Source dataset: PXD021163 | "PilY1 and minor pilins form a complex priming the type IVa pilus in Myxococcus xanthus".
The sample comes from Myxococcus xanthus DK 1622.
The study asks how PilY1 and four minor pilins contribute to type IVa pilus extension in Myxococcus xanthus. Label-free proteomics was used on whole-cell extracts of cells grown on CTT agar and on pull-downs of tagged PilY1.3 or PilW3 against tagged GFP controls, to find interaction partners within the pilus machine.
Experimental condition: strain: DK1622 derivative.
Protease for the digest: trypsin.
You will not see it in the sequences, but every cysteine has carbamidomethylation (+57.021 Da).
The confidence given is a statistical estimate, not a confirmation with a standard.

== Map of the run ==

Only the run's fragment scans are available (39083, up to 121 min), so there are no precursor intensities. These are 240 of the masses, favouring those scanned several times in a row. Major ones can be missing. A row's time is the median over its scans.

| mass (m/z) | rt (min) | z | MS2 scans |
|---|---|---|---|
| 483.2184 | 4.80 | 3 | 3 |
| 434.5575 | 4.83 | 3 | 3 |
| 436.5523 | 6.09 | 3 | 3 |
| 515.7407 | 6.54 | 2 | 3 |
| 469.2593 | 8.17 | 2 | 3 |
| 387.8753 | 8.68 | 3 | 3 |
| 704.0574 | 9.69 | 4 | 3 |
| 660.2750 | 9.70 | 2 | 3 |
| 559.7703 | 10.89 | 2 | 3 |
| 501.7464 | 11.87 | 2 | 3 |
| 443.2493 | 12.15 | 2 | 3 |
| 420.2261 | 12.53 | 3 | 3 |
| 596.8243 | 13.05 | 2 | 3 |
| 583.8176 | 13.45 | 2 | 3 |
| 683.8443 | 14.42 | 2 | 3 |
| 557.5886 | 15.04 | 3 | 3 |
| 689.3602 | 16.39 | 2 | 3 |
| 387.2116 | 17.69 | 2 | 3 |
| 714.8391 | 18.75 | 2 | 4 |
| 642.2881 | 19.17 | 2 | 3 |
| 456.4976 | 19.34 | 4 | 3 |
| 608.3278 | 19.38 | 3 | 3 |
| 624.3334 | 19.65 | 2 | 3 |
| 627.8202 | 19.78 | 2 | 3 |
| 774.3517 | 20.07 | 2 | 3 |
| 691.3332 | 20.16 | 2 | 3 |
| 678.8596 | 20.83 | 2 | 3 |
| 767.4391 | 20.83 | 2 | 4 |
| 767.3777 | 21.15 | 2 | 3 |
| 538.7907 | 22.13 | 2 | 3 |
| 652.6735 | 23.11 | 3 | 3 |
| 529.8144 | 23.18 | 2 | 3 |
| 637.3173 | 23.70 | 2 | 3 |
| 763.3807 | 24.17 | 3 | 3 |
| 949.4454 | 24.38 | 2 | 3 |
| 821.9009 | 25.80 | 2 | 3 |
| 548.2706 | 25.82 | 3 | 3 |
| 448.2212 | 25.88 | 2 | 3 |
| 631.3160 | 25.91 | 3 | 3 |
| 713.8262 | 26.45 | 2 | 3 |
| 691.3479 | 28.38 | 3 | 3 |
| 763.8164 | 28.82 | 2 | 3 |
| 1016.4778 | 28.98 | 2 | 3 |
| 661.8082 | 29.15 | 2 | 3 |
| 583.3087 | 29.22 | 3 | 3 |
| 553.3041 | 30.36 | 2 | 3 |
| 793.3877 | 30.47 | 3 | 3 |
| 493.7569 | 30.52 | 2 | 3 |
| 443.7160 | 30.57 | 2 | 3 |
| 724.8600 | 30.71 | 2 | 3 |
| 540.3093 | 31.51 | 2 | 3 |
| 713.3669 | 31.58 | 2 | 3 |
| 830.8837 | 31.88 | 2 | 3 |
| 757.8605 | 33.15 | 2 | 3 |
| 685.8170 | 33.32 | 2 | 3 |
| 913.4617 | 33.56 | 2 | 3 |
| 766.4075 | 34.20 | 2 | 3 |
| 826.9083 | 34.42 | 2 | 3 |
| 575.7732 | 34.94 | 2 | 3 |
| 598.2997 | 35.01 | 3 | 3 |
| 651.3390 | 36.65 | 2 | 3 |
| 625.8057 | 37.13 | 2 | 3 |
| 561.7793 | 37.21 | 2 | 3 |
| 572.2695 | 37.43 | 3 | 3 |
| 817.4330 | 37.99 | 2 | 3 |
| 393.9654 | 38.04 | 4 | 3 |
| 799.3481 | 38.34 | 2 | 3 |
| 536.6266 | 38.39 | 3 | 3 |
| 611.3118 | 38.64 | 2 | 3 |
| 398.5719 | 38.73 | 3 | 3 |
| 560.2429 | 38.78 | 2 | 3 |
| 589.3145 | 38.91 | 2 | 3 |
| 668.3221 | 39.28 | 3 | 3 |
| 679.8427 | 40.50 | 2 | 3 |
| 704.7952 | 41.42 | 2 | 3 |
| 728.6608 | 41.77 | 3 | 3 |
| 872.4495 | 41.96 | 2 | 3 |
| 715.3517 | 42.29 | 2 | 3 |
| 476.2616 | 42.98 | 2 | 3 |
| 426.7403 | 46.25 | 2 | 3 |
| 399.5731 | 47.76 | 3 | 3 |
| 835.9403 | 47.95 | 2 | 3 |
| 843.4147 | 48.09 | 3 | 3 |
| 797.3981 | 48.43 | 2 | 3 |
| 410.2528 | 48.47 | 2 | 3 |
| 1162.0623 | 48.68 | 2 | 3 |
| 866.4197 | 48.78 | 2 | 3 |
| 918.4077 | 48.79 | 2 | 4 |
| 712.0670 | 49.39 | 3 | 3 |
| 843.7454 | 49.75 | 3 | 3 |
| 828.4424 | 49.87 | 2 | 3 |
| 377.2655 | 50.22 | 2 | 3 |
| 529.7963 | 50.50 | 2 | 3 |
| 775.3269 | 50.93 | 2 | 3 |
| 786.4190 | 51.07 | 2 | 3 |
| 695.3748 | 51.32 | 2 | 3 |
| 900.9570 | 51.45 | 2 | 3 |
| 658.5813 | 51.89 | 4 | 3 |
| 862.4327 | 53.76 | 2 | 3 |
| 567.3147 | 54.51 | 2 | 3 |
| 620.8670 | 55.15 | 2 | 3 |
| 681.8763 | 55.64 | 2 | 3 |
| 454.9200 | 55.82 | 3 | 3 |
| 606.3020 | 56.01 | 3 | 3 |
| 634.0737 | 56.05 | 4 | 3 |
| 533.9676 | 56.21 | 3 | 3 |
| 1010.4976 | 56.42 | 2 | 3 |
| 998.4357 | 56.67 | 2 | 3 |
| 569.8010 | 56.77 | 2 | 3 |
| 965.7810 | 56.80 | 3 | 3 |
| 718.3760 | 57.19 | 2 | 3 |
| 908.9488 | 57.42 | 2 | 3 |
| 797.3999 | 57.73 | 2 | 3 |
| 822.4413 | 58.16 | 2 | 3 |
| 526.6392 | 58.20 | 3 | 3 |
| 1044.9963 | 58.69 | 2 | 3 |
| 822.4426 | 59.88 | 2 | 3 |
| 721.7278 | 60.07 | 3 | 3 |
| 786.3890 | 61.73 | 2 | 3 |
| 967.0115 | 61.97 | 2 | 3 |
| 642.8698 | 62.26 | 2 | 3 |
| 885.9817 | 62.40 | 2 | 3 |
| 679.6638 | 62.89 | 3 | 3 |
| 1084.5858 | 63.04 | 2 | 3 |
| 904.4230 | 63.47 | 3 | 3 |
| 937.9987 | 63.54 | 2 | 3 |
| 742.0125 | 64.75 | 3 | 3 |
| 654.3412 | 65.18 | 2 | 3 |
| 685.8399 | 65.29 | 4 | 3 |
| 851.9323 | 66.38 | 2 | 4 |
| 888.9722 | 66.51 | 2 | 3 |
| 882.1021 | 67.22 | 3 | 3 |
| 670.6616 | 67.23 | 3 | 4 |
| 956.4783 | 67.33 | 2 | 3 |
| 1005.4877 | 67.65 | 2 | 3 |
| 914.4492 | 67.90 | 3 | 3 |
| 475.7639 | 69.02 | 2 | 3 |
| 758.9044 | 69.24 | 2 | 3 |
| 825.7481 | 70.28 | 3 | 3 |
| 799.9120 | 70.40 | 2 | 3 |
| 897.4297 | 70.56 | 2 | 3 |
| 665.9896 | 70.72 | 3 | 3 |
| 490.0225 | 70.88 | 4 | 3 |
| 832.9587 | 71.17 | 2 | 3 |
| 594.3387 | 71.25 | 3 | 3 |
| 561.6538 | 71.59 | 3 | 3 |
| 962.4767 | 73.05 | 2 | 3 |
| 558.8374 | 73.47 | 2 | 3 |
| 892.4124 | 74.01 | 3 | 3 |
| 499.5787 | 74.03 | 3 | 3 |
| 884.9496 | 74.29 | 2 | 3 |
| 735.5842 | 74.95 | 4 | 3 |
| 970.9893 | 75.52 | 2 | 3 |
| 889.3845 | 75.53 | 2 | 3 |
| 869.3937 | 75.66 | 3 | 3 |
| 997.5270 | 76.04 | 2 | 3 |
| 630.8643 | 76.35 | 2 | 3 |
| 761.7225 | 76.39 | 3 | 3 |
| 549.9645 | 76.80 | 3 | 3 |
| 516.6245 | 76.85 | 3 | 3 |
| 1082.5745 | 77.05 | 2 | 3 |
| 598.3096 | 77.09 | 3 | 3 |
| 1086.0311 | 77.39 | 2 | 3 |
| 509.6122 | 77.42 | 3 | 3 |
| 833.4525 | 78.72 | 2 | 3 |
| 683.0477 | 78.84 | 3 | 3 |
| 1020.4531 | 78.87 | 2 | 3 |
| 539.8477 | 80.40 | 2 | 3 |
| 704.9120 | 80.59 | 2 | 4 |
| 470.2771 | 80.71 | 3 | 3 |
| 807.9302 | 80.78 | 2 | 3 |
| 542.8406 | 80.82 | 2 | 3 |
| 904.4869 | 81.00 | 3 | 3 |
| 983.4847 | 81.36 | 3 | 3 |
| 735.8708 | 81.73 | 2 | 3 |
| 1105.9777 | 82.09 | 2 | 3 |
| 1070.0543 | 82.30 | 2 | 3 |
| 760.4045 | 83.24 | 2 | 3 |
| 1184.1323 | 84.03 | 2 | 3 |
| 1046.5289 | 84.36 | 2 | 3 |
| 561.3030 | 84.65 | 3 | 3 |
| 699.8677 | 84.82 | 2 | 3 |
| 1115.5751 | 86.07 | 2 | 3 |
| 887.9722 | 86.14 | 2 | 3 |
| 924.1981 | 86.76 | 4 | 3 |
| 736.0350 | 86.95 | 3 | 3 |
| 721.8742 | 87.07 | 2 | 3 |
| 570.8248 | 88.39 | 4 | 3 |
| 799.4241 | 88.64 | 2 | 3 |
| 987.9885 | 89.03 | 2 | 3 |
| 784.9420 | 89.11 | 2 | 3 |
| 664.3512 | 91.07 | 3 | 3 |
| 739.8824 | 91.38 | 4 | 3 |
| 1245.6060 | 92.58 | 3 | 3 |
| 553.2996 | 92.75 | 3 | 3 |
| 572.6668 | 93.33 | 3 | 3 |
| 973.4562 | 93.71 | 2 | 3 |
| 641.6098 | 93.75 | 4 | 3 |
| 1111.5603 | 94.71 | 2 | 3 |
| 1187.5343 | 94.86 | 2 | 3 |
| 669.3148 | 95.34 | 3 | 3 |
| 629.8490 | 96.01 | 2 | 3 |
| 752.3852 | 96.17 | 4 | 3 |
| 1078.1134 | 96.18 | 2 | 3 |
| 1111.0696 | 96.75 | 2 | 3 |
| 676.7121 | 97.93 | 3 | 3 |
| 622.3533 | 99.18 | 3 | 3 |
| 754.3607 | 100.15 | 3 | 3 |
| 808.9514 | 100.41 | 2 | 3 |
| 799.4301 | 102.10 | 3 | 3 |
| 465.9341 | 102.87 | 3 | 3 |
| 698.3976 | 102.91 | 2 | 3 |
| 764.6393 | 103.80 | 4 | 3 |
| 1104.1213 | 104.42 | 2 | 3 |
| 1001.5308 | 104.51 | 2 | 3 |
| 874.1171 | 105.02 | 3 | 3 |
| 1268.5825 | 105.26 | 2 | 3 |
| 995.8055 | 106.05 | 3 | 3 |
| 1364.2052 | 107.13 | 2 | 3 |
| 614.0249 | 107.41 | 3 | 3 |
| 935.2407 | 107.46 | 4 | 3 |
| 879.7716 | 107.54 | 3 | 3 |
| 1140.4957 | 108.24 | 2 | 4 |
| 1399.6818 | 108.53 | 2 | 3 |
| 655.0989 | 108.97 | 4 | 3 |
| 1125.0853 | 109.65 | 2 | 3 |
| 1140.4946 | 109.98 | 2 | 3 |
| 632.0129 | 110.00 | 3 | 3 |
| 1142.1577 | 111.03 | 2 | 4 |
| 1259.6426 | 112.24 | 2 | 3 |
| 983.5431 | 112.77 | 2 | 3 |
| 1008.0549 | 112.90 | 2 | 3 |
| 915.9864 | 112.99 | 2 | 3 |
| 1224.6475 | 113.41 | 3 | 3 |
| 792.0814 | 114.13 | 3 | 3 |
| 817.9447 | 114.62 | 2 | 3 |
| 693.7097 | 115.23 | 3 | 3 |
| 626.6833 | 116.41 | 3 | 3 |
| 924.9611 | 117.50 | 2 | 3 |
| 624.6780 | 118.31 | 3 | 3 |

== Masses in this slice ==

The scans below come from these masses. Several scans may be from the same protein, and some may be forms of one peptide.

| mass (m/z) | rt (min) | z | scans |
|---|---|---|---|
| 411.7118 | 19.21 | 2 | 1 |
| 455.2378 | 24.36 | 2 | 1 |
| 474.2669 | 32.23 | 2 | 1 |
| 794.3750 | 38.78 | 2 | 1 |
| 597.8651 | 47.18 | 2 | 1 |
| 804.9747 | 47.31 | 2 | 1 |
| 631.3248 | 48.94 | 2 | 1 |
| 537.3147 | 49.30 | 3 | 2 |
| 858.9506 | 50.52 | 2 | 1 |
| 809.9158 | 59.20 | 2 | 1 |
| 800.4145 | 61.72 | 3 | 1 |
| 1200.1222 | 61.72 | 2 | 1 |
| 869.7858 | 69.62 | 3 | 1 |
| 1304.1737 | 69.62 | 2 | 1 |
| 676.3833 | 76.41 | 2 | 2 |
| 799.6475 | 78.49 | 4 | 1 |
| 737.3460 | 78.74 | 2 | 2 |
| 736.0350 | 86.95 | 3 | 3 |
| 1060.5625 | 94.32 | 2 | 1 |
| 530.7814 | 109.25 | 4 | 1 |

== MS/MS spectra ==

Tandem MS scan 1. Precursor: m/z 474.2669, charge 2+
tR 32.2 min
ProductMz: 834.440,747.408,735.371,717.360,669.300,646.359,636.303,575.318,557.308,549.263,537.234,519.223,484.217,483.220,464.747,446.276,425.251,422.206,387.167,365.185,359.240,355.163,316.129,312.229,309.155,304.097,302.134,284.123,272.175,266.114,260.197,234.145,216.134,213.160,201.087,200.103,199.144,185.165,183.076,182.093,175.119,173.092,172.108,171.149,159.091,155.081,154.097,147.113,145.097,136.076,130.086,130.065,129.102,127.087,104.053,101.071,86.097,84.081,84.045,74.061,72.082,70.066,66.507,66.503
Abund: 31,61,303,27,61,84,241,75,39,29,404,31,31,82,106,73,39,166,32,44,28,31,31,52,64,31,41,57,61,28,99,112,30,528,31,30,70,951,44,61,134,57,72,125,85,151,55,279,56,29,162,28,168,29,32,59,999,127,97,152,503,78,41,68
Fragment annotation: 86.097 imm. L/I; 185.165 a(2); 213.160 b(2); 72.082 imm. V; 537.234 y(5); 735.371 y(7); 147.113 y(1); 636.303 y(6); 129.102 y(1)-H2O; 422.206 y(4); 130.086 y(1)-NH3; 84.081 imm. K-NH3; 171.149 int VV-CO; 234.145 y(2); 199.144 int VV; 312.229 b(3); 365.185 y(3); 104.053 imm. M; 304.097 int N[Deamidated]GM; 834.440 y(8); 519.223 y(5)-H2O; 216.134 y(2)-H2O; 717.360 y(7)-H2O
Peptide: LVVVN[Deamidated]GMSK - confident, 99%
Source protein: Aminotransferase (MXAN_3386, Q1D6Z0)

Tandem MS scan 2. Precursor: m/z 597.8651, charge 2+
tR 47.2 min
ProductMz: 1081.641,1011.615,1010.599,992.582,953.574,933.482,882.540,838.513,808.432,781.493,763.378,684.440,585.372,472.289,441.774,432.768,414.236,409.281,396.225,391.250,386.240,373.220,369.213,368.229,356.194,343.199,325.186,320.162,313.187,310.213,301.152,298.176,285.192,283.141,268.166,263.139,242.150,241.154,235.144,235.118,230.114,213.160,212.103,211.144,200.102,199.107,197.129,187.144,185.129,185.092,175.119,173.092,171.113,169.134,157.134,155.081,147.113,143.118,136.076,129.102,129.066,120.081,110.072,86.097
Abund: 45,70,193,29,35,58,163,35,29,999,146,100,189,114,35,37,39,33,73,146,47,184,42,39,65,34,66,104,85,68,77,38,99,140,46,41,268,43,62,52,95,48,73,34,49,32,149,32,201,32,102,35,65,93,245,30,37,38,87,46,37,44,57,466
Fragment annotation: 781.493 y(7); 86.097 imm. L/I; 242.150 b(3); 157.134 a(2); 185.129 b(2); 1010.599 y(10); 585.372 y(5); 373.220 y(3); 882.540 y(8); 197.129 int PV; 391.250 y(7)^2; 472.289 y(4); 175.119 y(1); 684.440 y(6); 285.192 a(4); 230.114 int GAT; 169.134 int PV-CO; 313.187 b(4); 301.152 int AGAT; 396.225 b(5)-H2O; 212.103 int GAT-H2O; 310.213 int PVI; 356.194 y(3)-NH3; 171.113 int TP-CO; 200.102 int AGA; 213.160 int VI; 386.240 a(5); 1081.641 y(11); 369.213 int ATPV; 414.236 b(5); 298.176 int TPV; 129.066 int AG; 432.768 y(8)-H2O^2; 173.092 int AT; 953.574 y(9); 441.774 y(8)^2; 409.281 int PVIV; 199.107 int TP; 155.081 int AT-H2O; 992.582 y(10)-H2O
Peptide: LAGATPVIVPTR - confident, 99%
Source protein: Aminotransferase (MXAN_3386, Q1D6Z0)

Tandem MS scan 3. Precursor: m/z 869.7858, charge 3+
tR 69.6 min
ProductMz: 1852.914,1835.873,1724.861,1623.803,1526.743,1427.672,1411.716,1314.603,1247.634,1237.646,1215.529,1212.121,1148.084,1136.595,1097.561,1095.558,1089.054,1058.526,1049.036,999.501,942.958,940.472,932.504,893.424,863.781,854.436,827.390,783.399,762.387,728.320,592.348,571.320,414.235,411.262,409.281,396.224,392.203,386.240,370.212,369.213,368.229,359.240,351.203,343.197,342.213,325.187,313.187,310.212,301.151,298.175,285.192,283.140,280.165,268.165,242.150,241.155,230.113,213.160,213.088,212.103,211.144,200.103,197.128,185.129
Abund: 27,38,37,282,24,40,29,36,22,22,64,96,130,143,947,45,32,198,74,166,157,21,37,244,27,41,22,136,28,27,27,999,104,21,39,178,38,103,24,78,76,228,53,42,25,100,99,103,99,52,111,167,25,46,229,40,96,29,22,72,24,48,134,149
Relative to scan 2, the neutral mass is about 1412.62 Da heavier. The peaks in common include scan 2's b(2), b(3), b(4) and b(5). Moved by the same mass, divided by the ion's charge: scan 2's y(7)^2 to 1097.561 (y(20)^2 here), y(8)^2 to 1148.084 (y(21)^2 here).
Fragment annotation: 571.320 y(5); 1097.561 y(20)^2; 893.424 y(16)^2; 242.150 b(3); 359.240 y(3); 1058.526 y(10); 396.224 b(5)-H2O; 999.501 y(18)^2; 942.958 y(17)^2; 185.129 b(2); 783.399 y(7); 197.128 int PV; 1148.084 y(21)^2; 285.192 a(4); 414.235 b(5); 386.240 a(5); 310.212 int PVI; 301.151 int AGAT; 313.187 b(4); 230.113 int GAT; 1212.121 y(23)^2; 369.213 int ATPV; 1049.036 y(19)^2; 212.103 int GAT-H2O; 298.175 int TPV; 200.103 int AGA; 854.436 y(8); 409.281 int PVIV; 392.203 y(7)^2; 1089.054 y(20)-NH3^2; 213.160 int VI; 863.781 prec-H2O^3; 728.320 int PTREED; 592.348 b(7)-H2O; 342.213 y(3)-NH3; 280.165 int TPV-H2O; 1247.634 y(24)^2; 213.088 int PD; 411.262 int TPVI
Peptide: LAGATPVIVPTREEDGFAPDPDAIR - confident, 99%
Source protein: Aminotransferase (MXAN_3386, Q1D6Z0)

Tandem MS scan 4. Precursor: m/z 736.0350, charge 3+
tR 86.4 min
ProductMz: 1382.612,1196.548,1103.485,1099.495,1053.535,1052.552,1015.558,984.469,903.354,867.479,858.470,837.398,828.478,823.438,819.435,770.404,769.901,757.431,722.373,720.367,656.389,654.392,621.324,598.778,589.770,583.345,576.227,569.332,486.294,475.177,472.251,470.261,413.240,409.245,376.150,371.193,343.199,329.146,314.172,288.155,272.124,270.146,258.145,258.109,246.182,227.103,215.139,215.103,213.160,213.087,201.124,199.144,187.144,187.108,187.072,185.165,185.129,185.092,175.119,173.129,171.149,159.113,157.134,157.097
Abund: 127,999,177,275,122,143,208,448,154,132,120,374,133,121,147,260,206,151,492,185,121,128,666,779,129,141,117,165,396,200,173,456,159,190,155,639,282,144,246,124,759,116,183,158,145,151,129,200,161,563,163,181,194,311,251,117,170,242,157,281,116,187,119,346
Fragment annotation: 1196.548 y(10); 598.778 y(10)^2; 272.124 b(3); 621.324 y(5); 371.193 b(4); 213.087 int PD; 722.373 y(6); 470.261 b(5); 984.469 y(8); 837.398 y(7); 157.097 b(2); 187.108 int VD-CO; 343.199 a(4); 1099.495 y(9); 187.072 int GE; 314.172 int VDV; 185.092 int PD-CO; 215.103 int VD; 409.245 y(3); 199.144 int VV; 185.129 int LA; 569.332 b(6); 213.160 int VL; 413.240 int VDVV; 258.109 int AGE; 376.150 int PDY; 227.103 int EP; 246.182 y(2); 329.146 int AAGE; 589.770 y(10)-H2O^2; 1382.612 y(12); 157.134 int LA-CO; 185.165 int VL-CO; 576.227 int PDFDT; 171.149 int VV-CO
Peptide: GVDVVVLAAGEPDFDTPDYVK - confident, 99%
Source protein: Aminotransferase (MXAN_3386, Q1D6Z0)

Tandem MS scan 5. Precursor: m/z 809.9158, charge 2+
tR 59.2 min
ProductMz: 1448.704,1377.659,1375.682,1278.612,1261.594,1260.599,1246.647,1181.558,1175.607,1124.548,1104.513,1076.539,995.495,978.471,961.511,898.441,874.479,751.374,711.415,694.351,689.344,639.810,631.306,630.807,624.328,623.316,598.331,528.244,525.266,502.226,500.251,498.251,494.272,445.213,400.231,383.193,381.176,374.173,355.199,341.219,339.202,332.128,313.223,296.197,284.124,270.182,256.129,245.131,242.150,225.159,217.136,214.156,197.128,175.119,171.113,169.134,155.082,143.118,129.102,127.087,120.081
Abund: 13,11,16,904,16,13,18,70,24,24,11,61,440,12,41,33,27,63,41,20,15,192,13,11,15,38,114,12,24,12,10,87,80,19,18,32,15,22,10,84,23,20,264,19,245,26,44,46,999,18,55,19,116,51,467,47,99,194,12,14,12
Fragment annotation: 242.150 b(3); 1278.612 y(12); 171.113 b(2); 995.495 y(9); 313.223 a(4); 284.124 int PGE; 143.118 a(2); 639.810 y(12)^2; 197.128 int VP; 155.082 int PG; 498.251 y(9)^2; 341.219 b(4); 494.272 y(4); 1181.558 y(11); 751.374 y(7); 175.119 y(1); 169.134 int VP-CO; 623.316 y(5); 898.441 y(8); 383.193 int VPGE; 339.202 int AAVP; 374.173 int EPF; 694.351 y(6); 214.156 a(3); 1261.594 y(12)-NH3; 381.176 int PGEP; 689.344 y(13)^2; 127.087 int PG-CO; 1260.599 y(12)-H2O; 631.306 y(12)-H2O^2 13C; 120.081 imm. F; 528.244 int PGEPF; 978.471 y(9)-NH3; 502.226 int PFGAE; 630.807 y(12)-H2O^2
Peptide: VAAVPGEPFGAEGYVR - confident, 99%
Source protein: Aminotransferase (MXAN_3386, Q1D6Z0)

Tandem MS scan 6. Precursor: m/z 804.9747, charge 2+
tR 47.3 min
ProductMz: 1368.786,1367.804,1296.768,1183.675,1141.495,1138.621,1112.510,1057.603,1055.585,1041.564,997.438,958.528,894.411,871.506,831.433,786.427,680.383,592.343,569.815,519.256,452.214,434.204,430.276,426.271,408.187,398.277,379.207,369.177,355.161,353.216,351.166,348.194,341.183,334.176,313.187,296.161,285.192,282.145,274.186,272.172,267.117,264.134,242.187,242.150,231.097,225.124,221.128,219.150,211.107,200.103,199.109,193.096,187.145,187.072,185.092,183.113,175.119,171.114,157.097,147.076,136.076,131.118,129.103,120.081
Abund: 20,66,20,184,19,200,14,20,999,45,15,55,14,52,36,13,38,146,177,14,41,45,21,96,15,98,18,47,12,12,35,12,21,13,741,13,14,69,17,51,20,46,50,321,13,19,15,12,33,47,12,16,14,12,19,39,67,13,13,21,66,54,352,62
Fragment annotation: 1055.585 y(10); 313.187 b(3); 242.150 b(2); 1183.675 y(11); 592.343 y(11)^2; 398.277 a(4); 426.271 b(4); 282.145 int PSP; 175.119 y(1); 1367.804 y(13); 958.528 y(9); 871.506 y(8); 242.187 int IK; 200.103 int QA; 264.134 int PSP-H2O; 1296.768 y(12); 225.124 b(2)-NH3; 185.092 int PS; 285.192 a(3); 171.114 int PT-CO; 296.161 b(3)-NH3; 157.097 int PS-CO; 199.109 int PT
Peptide: LQAIKPSPTLALNSR - confident, 99%
Source protein: Aminotransferase (MXAN_3386, Q1D6Z0)

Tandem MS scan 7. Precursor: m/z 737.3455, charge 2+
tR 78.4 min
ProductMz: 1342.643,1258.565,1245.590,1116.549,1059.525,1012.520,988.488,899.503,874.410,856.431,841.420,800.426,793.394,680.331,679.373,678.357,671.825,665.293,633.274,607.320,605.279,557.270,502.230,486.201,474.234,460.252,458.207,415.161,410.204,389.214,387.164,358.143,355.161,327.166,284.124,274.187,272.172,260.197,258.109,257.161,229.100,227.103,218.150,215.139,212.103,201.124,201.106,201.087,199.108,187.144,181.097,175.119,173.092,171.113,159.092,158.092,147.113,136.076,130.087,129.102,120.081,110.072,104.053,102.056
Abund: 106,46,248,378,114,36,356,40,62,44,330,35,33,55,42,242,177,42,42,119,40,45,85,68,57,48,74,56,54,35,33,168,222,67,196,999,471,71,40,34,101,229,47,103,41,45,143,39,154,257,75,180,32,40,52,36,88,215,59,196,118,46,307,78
Fragment annotation: 274.187 y(2); 1116.549 y(10); 988.488 y(8); 841.420 y(7); 104.053 imm. M; 1245.590 y(11); 678.357 y(6); 227.103 int PE; 355.161 int PEGA; 136.076 imm. Y; 284.124 int PEG; 175.119 y(1); 671.825 y(12)^2; 358.143 b(3); 199.108 int PE-CO; 201.106 a(2); 607.320 y(5); 120.081 imm. F; 1059.525 y(9); 1342.643 y(12); 229.100 b(2); 502.230 int PEGAF; 102.056 imm. E; 458.207 a(5); 486.201 b(5); 415.161 b(4); 460.252 y(4); 665.293 int PEGAFY; 633.274 b(6); 605.279 a(6); 258.109 int EGA; 158.092 y(1)-NH3; 389.214 y(3); 257.161 y(2)-NH3
Peptide: MPEGAFYAFADVR - confident, 99%
Source protein: Aminotransferase (MXAN_3386, Q1D6Z0)

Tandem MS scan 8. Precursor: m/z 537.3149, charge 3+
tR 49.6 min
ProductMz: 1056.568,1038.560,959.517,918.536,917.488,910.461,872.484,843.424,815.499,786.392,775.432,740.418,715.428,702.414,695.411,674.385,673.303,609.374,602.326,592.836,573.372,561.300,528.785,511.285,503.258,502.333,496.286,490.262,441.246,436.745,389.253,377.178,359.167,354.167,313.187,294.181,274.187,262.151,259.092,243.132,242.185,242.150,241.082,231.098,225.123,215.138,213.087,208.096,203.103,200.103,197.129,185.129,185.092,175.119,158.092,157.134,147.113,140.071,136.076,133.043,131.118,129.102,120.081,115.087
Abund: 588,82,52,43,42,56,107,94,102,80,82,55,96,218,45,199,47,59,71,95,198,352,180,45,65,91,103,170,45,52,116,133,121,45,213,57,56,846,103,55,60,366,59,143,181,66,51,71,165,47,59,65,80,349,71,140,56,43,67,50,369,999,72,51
Compared with scan 6, the neutral mass is about 0.99 Da heavier. Recurring here: that scan's b(2), b(3) and y(1). Shifted by that mass, divided by the ion's charge: scan 6's y(8) to 872.484, y(9) to 959.517, y(10) to 1056.568, y(11)^2 to 592.836.
Fragment annotation: 262.151 y(2); 1056.568 y(10); 242.150 b(2); 561.300 y(5); 175.119 y(1); 313.187 b(3); 674.385 y(6); 225.123 b(2)-NH3; 528.785 y(10)^2; 490.262 y(4); 157.134 int AI-CO; 377.178 y(3); 359.167 y(3)-H2O; 872.484 y(8); 592.836 y(11)^2; 775.432 y(7); 1038.560 y(10)-H2O; 185.092 int PS; 158.092 y(1)-NH3; 215.138 int TL; 185.129 int AI; 242.185 int IK; 197.129 int TL-H2O; 740.418 y(14)-NH3^2; 436.745 y(8)^2; 959.517 y(9); 200.103 int QA; 918.536 b(9)-H2O
Peptide: LQAIKPSPTLALN[Deamidated]SR - confident, 99%
Source protein: Aminotransferase (MXAN_3386, Q1D6Z0)

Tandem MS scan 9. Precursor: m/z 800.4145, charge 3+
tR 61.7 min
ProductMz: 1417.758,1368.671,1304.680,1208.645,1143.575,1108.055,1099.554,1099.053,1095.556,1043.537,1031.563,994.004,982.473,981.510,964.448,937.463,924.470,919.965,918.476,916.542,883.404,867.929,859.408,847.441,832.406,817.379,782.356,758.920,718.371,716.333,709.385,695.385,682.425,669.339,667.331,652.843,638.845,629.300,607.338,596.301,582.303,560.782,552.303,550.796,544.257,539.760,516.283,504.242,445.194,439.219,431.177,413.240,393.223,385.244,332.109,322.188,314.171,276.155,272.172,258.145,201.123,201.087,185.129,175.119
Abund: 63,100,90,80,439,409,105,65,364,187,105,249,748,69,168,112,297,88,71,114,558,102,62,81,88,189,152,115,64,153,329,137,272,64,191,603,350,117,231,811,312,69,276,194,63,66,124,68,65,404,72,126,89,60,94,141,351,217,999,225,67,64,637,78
Fragment annotation: 596.301 b(10)^2; 982.473 y(8); 185.129 b(2); 652.843 b(11)^2; 883.404 y(7); 1143.575 y(19)^2; 1108.055 y(18)^2; 439.219 y(3); 1095.556 y(9); 314.171 b(3); 709.385 b(12)^2; 924.470 b(16)^2; 552.303 y(4); 682.425 b(6); 994.004 y(16)^2; 258.145 y(2)-H2O; 276.155 y(2); 667.331 y(5); 1043.537 y(17)^2; 782.356 y(6); 413.240 b(4); 516.283 b(9)^2; 758.920 b(13)^2; 916.542 b(8); 937.463 y(15)^2; 1031.563 b(9); 1099.554 y(18)-NH3^2; 1368.671 y(11); 332.109 int TDD; 1304.680 b(11); 1208.645 y(10); 431.177 int VTDD; 201.123 int VT; 445.194 int TDDI; 1099.053 y(18)-H2O^2; 201.087 int AE; 1417.758 b(12); 859.408 y(14)^2; 385.244 a(4)
Peptide: IAEVLRPHDCLIVTDDIYEK - confident, 99%
Source protein: Aminotransferase (MXAN_3386, Q1D6Z0)

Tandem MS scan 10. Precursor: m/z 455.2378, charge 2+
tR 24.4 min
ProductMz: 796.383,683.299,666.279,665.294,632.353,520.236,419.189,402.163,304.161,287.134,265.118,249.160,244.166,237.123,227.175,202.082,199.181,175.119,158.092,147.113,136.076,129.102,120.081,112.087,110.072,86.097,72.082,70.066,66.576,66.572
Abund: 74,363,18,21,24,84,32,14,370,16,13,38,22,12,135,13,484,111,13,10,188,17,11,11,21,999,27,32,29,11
Fragment annotation: 86.097 imm. L/I; 199.181 a(2); 304.161 y(2); 683.299 y(5); 136.076 imm. Y; 227.175 b(2); 175.119 y(1); 520.236 y(4); 796.383 y(6); 419.189 y(3); 665.294 y(5)-H2O; 666.279 y(5)-NH3; 287.134 y(2)-NH3; 402.163 y(3)-NH3; 158.092 y(1)-NH3; 265.118 int YT; 237.123 int YT-CO; 112.087 imm. R-NH3
Peptide: LLYTDER - confident, 99%
Source protein: Aminotransferase (MXAN_3386, Q1D6Z0)

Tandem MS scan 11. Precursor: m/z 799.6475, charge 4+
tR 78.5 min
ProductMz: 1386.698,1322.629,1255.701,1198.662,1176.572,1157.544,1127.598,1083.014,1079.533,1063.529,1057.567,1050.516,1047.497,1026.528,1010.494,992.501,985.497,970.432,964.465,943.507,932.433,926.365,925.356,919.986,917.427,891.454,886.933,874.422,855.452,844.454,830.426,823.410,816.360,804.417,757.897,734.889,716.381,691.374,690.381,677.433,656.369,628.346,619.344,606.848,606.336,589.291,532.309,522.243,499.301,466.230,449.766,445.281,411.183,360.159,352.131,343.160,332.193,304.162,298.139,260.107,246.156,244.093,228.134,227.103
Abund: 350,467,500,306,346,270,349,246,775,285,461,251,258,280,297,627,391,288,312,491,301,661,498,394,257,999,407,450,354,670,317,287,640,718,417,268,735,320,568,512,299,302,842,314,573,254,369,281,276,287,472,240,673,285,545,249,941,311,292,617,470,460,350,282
Fragment annotation: 891.454 y(9); 332.193 y(3); 619.344 y(6); 1079.533 y(11); 804.417 b(8); 992.501 y(10); 260.107 int AGM; 690.381 y(7); 352.131 b(3); 1255.701 b(13); 1322.629 y(13); 874.422 y(9)-NH3; 757.897 b(15)^2; 985.497 b(19)-H2O^2; 532.309 y(5); 228.134 int VAG; 1198.662 b(12); 628.346 b(13)^2; 970.432 y(18)^2; 823.410 b(16)^2; 522.243 b(5); 343.160 int VQD; 445.281 y(4)
Peptide: MGYVAGPKPLLAGMQMVQDQSTSNASSIGQK picked at isotope +1 - leaning, 80%; MGYVAGPKPLVAAMQMVQDQSTSNASSIGQK picked at isotope +1 - doubtful, 20%
Source protein: Aminotransferase (MXAN_3386, Q1D6Z0), if the peptide is right

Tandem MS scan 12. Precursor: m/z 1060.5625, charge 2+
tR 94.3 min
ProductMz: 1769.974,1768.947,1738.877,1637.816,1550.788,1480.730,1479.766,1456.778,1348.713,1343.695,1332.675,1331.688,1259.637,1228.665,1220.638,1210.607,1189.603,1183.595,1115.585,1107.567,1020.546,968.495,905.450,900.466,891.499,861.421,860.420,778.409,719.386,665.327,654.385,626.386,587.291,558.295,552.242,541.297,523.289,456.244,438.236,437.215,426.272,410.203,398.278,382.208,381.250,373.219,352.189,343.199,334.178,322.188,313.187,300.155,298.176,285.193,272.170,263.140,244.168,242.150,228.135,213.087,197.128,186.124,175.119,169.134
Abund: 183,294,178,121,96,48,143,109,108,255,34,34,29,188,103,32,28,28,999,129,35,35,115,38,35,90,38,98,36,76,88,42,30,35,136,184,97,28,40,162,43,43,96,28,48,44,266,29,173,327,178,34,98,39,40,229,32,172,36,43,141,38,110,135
Fragment annotation: 322.188 y(2); 1738.877 y(15); 437.215 y(3); 1479.766 y(12); 552.242 y(4); 1107.567 y(9); 1637.816 y(14); 175.119 y(1); 1348.713 y(11); 1220.638 y(10); 778.409 y(6); 298.176 int PVT; 1550.788 y(13); 861.421 y(15)-NH3^2; 665.327 y(5); 426.272 int KPVT; 900.466 b(9); 186.124 b(2); 719.386 b(14)-H2O^2; 1020.546 y(8); 891.499 y(7); 1331.688 y(11)-NH3; 587.291 int PVTSAM; 456.244 int PVTSA
Peptide: GKPVTSAMQLSEILLDDFR - confident, 99%
Source protein: Aminotransferase (MXAN_3386, Q1D6Z0)

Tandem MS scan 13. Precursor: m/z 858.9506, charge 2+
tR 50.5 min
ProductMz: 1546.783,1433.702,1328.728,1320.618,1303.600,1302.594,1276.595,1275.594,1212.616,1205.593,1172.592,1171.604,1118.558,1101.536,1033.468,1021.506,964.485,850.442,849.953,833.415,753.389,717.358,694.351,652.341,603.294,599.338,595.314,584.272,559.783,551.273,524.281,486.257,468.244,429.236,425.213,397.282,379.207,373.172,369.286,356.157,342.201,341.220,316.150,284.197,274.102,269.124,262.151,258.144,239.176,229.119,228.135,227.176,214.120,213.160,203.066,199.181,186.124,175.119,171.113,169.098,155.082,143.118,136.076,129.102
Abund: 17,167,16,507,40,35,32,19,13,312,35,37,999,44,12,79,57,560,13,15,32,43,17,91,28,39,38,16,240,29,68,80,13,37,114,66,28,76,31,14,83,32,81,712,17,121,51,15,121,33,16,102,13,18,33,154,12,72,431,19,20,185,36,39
Fragment annotation: 1118.558 y(11); 284.197 b(3); 850.442 y(8); 1320.618 y(13); 171.113 b(2); 1205.593 y(12); 559.783 y(11)^2; 143.118 a(2); 1433.702 y(14); 199.181 int II-CO; 269.124 int PGN; 425.213 y(3); 227.176 int II; 652.341 y(6); 342.201 int IIN[Deamidated]; 316.150 int IN[Deamidated]S; 1021.506 y(10); 175.119 y(1); 524.281 y(4); 397.282 b(4); 964.485 y(9); 262.151 y(2); 1101.536 y(11)-NH3; 717.358 y(14)^2; 1303.600 y(13)-NH3; 599.338 b(6); 595.314 y(5); 429.236 int IIN[Deamidated]S; 136.076 imm. Y; 203.066 int N[Deamidated]S; 229.119 int IN[Deamidated]; 753.389 y(7); 369.286 a(4); 551.273 y(11)-NH3^2; 603.294 y(12)^2; 155.082 int PG; 213.160 int VI; 1546.783 y(15); 228.135 int GAV; 833.415 y(8)-NH3; 356.157 int SPGN
Peptide: AVIIN[Deamidated]SPGNPTGAVYSR - confident, 99%
Source protein: Aminotransferase (MXAN_3386, Q1D6Z0)

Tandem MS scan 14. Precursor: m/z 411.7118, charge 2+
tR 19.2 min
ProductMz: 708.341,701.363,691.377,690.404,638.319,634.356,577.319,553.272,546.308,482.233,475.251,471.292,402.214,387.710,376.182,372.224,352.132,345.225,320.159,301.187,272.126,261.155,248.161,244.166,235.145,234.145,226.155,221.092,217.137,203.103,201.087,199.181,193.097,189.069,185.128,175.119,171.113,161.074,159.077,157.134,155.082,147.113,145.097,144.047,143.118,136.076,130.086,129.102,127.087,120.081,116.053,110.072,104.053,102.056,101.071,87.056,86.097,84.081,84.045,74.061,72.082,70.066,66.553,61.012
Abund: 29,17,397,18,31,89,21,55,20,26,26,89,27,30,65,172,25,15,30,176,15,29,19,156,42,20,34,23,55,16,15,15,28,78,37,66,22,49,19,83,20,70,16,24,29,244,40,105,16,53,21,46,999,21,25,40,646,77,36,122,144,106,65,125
Fragment annotation: 104.053 imm. M; 691.377 y(7); 136.076 imm. Y; 301.187 y(3); 372.224 y(4); 244.166 y(2); 72.082 imm. V; 70.066 imm. P; 129.102 y(1)-H2O; 471.292 y(5); 634.356 y(6); 189.069 b(2); 84.081 imm. K-NH3; 147.113 y(1); 161.074 a(2); 130.086 y(1)-NH3; 226.155 y(2)-H2O; 320.159 int GYV; 143.118 int VA-CO; 193.097 int GY-CO; 352.132 b(3); 221.092 int GY; 171.113 int VA; 155.082 int GP; 127.087 int GP-CO
Peptide: MGYVAGPK - confident, 99%
Source protein: Aminotransferase (MXAN_3386, Q1D6Z0)

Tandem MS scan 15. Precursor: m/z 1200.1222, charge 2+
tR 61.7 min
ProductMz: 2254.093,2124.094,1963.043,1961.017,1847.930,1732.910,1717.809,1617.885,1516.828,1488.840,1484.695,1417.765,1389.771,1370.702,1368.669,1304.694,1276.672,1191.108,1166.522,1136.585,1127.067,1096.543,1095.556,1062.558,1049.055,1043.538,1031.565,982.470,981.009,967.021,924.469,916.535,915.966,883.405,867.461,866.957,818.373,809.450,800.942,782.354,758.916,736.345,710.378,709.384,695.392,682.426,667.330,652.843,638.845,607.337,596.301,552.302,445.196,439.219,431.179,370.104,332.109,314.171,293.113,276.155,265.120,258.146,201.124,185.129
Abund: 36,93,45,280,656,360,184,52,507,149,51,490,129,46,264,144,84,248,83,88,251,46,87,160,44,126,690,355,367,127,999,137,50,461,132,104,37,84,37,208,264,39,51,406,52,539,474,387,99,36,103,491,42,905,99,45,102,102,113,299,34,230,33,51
The same neutral mass as scan 9, in a different charge state and at about the same time. Shared peaks include that scan's y(4), y(5), y(6), y(7), y(8), y(9), y(11) and y(17)^2.
Fragment annotation: 924.469 b(16)^2; 439.219 y(3); 1031.565 b(9); 1847.930 b(16); 682.426 b(6); 1516.828 b(13); 552.302 y(4); 1417.765 b(12); 667.330 y(5); 883.405 y(7); 709.384 b(12)^2; 652.843 b(11)^2; 981.009 b(17)^2; 1732.910 b(15); 982.470 y(8); 276.155 y(2); 1961.017 b(17); 758.916 b(13)^2; 1368.669 y(11); 1127.067 b(19)^2; 1191.108 prec-H2O^2; 258.146 y(2)-H2O; 782.354 y(6); 1717.809 y(14); 1488.840 a(13); 916.535 b(8); 867.461 b(15)^2 13C; 1389.771 a(12); 1043.538 y(17)^2; 293.113 int YE; 866.957 b(15)^2; 596.301 b(10)^2; 332.109 int TDD; 314.171 b(3); 431.179 int VTDD; 2124.094 b(18); 1095.556 y(9); 809.450 b(14)^2; 1617.885 b(14); 185.129 b(2); 915.966 b(16)-NH3^2; 445.196 int TDDI; 736.345 int PHDCLI; 265.120 int YE-CO; 201.124 int VT
Peptide: IAEVLRPHDCLIVTDDIYEK - confident, 99%
Source protein: Aminotransferase (MXAN_3386, Q1D6Z0)

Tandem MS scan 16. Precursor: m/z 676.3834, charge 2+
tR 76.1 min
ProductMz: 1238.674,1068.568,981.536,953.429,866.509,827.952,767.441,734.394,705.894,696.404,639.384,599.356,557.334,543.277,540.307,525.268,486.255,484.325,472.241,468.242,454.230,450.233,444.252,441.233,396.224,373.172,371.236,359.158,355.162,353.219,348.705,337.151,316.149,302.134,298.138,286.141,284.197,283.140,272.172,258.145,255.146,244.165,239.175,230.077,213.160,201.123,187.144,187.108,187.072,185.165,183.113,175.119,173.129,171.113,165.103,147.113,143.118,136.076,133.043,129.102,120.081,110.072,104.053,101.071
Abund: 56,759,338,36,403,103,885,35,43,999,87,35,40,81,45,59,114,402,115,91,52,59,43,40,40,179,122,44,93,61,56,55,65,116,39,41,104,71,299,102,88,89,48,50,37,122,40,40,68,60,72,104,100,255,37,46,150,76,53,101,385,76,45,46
Fragment annotation: 696.404 y(6); 767.441 y(7); 1068.568 y(10); 866.509 y(8); 484.325 y(4); 272.172 y(2); 171.113 b(2); 373.172 int GISD; 143.118 a(2); 201.123 int IS; 302.134 int SDV; 486.255 b(5); 175.119 y(1); 284.197 b(3); 258.145 int GIS; 173.129 int IS-CO; 468.242 b(5)-H2O; 255.146 y(2)-NH3; 183.113 int IS-H2O; 316.149 int ISD; 353.219 b(4)-H2O; 185.165 int LV-CO; 1238.674 y(12); 348.705 y(6)^2; 286.141 int DVA; 298.138 int ISD-H2O; 213.160 int LV; 599.356 y(5)
Peptide: LGISDVAPDLVPR - confident, 99%
Source protein: Aminotransferase (MXAN_3386, Q1D6Z0)

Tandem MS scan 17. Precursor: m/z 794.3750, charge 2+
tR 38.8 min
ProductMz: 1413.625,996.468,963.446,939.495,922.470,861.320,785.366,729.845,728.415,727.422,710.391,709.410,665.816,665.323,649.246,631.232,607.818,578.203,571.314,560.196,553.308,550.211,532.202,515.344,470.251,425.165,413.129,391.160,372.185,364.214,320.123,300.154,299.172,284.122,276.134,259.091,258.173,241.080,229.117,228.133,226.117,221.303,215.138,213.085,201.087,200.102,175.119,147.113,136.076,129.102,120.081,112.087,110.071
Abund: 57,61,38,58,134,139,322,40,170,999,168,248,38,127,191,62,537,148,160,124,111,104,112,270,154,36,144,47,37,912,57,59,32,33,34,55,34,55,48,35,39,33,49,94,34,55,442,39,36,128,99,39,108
Fragment annotation: 727.422 y(6); 607.818 y(11)^2; 175.119 y(1); 785.366 prec-H2O^2; 515.344 y(4); 709.410 y(6)-H2O; 649.246 b(6); 710.391 y(6)-NH3; 470.251 y(8)^2; 578.203 b(5); 413.129 b(4)-H2O; 861.320 b(8); 922.470 y(8)-NH3; 665.323 y(12)^2; 560.196 b(5)-H2O; 553.308 int PDAIR; 550.211 a(5); 120.081 imm. F; 213.085 int PD; 631.232 b(6)-H2O; 300.154 int DAI; 939.495 y(8); 1413.625 b(13); 320.123 int DGF; 241.080 b(2)-H2O; 259.091 b(2); 391.160 int DGFA; 729.845 y(13)^2; 112.087 imm. R-NH3; 425.165 int PDPD; 276.134 int GFA; 284.122 int APD
Peptide: EEDGFAPDPDAIRR - confident, 99%
Source protein: Aminotransferase (MXAN_3386, Q1D6Z0)

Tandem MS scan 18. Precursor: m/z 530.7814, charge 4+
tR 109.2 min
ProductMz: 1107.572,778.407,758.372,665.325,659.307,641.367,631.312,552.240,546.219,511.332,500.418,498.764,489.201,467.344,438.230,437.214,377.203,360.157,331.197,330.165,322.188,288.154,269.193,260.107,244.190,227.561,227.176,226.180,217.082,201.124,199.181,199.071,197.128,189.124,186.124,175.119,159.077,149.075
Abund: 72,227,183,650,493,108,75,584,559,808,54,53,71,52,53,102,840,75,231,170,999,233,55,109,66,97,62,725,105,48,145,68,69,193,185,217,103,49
Same neutral mass as scan 12, in a different charge state, but 15 min later. Recurring here: scan 12's b(2), y(1), y(2), y(3), y(4), y(5), y(6) and y(9).
Fragment annotation: 322.188 y(2); 665.325 y(5); 552.240 y(4); 288.154 int VTS; 778.407 y(6); 175.119 y(1); 186.124 b(2); 330.165 int LSE; 641.367 b(7); 437.214 y(3); 1107.572 y(9); 498.764 b(10)-NH3^2
Peptide: GKPVTSAMQLSEILLDDFR - confident, 99%
Source protein: Aminotransferase (MXAN_3386, Q1D6Z0)

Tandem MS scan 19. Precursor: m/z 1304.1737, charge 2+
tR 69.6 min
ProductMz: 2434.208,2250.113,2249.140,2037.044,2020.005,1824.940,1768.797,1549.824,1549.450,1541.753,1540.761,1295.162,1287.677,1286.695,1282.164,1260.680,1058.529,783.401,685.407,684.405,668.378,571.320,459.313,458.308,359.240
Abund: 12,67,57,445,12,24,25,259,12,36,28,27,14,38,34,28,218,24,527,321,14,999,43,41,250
Same neutral mass as scan 3, in a different charge state and at about the same time. The peaks in common include scan 3's y(3), y(5), y(7) and y(10).
Fragment annotation: 571.320 y(5); 2037.044 b(20); 1549.824 b(15); 359.240 y(3); 1058.529 y(10); 1295.162 prec-H2O^2; 783.401 y(7); 1824.940 b(18); 2020.005 b(20)-NH3
Peptide: LAGATPVIVPTREEDGFAPDPDAIR - tentative, 60%; other - tentative, 40%
Source protein: Aminotransferase (MXAN_3386, Q1D6Z0), if the peptide is right

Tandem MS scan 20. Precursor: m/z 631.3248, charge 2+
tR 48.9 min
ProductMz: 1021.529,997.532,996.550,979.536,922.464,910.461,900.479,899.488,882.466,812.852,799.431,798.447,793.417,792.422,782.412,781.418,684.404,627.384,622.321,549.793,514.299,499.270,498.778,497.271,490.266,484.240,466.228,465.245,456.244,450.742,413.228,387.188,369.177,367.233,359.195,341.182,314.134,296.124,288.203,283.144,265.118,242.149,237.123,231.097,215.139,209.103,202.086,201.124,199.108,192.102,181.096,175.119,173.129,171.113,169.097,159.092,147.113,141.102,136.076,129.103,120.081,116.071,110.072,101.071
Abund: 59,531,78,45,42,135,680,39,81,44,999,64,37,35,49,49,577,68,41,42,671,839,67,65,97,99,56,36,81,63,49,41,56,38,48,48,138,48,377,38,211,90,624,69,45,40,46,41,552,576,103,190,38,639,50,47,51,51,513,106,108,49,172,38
Fragment annotation: 799.431 y(7); 499.270 y(9)^2; 900.479 y(8); 514.299 y(4); 171.113 int GI; 237.123 a(2); 684.404 y(6); 199.108 int TP; 997.532 y(9); 136.076 imm. Y; 288.203 y(2); 265.118 b(2); 175.119 y(1); 314.134 int PTN[Deamidated]; 181.096 int TP-H2O; 484.240 int PTN[Deamidated]GI; 490.266 y(9)-H2O^2; 882.466 y(8)-H2O; 627.384 y(5); 497.271 y(4)-NH3; 450.742 y(8)^2; 781.418 y(7)-H2O; 296.124 int PTN[Deamidated]-H2O; 549.793 y(10)^2; 622.321 prec-H2O^2; 387.188 int TN[Deamidated]GI
Peptide: YTPTN[Deamidated]GIPELR - confident, 99%
Source protein: Aminotransferase (MXAN_3386, Q1D6Z0)

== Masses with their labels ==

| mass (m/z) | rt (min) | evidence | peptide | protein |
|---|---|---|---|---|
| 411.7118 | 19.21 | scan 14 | MGYVAGPK | Aminotransferase (Q1D6Z0) |
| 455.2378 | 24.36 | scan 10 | LLYTDER | Aminotransferase (Q1D6Z0) |
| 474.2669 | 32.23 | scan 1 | LVVVN[Deamidated]GMSK | Aminotransferase (Q1D6Z0) |
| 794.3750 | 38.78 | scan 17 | EEDGFAPDPDAIRR | Aminotransferase (Q1D6Z0) |
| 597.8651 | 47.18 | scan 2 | LAGATPVIVPTR | Aminotransferase (Q1D6Z0) |
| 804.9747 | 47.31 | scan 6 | LQAIKPSPTLALNSR | Aminotransferase (Q1D6Z0) |
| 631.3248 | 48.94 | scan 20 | YTPTN[Deamidated]GIPELR | Aminotransferase (Q1D6Z0) |
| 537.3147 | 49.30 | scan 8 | LQAIKPSPTLALN[Deamidated]SR | Aminotransferase (Q1D6Z0) |
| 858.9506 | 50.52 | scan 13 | AVIIN[Deamidated]SPGNPTGAVYSR | Aminotransferase (Q1D6Z0) |
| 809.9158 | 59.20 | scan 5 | VAAVPGEPFGAEGYVR | Aminotransferase (Q1D6Z0) |
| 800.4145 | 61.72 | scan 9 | IAEVLRPHDCLIVTDDIYEK | Aminotransferase (Q1D6Z0) |
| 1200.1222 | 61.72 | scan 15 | IAEVLRPHDCLIVTDDIYEK | Aminotransferase (Q1D6Z0) |
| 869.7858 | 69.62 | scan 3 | LAGATPVIVPTREEDGFAPDPDAIR | Aminotransferase (Q1D6Z0) |
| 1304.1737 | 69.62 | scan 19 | LAGATPVIVPTREEDGFAPDPDAIR (uncertain) | Aminotransferase (Q1D6Z0), if the peptide is right |
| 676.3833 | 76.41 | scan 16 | LGISDVAPDLVPR | Aminotransferase (Q1D6Z0) |
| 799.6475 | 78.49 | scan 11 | MGYVAGPKPLLAGMQMVQDQSTSNASSIGQK picked at isotope +1 (uncertain) | Aminotransferase (Q1D6Z0), if the peptide is right |
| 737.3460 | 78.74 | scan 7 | MPEGAFYAFADVR | Aminotransferase (Q1D6Z0) |
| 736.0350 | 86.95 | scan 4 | GVDVVVLAAGEPDFDTPDYVK | Aminotransferase (Q1D6Z0) |
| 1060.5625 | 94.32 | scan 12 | GKPVTSAMQLSEILLDDFR | Aminotransferase (Q1D6Z0) |
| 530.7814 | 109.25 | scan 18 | GKPVTSAMQLSEILLDDFR | Aminotransferase (Q1D6Z0) |

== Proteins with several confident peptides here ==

- Scans 1, 2, 3, 4, 5, 6, 7, 8, 9, 10, 12, 13, 14, 15, 16, 17, 18 and 20: 15 peptides of Aminotransferase (MXAN_3386, Q1D6Z0). These scans cover residues 7-21, 29-49, 63-73, 133-158, 166-182, 188-236, 245-252, 316-328 and 337-371 of its 396 residues. Scans 11 and 19 may belong here too.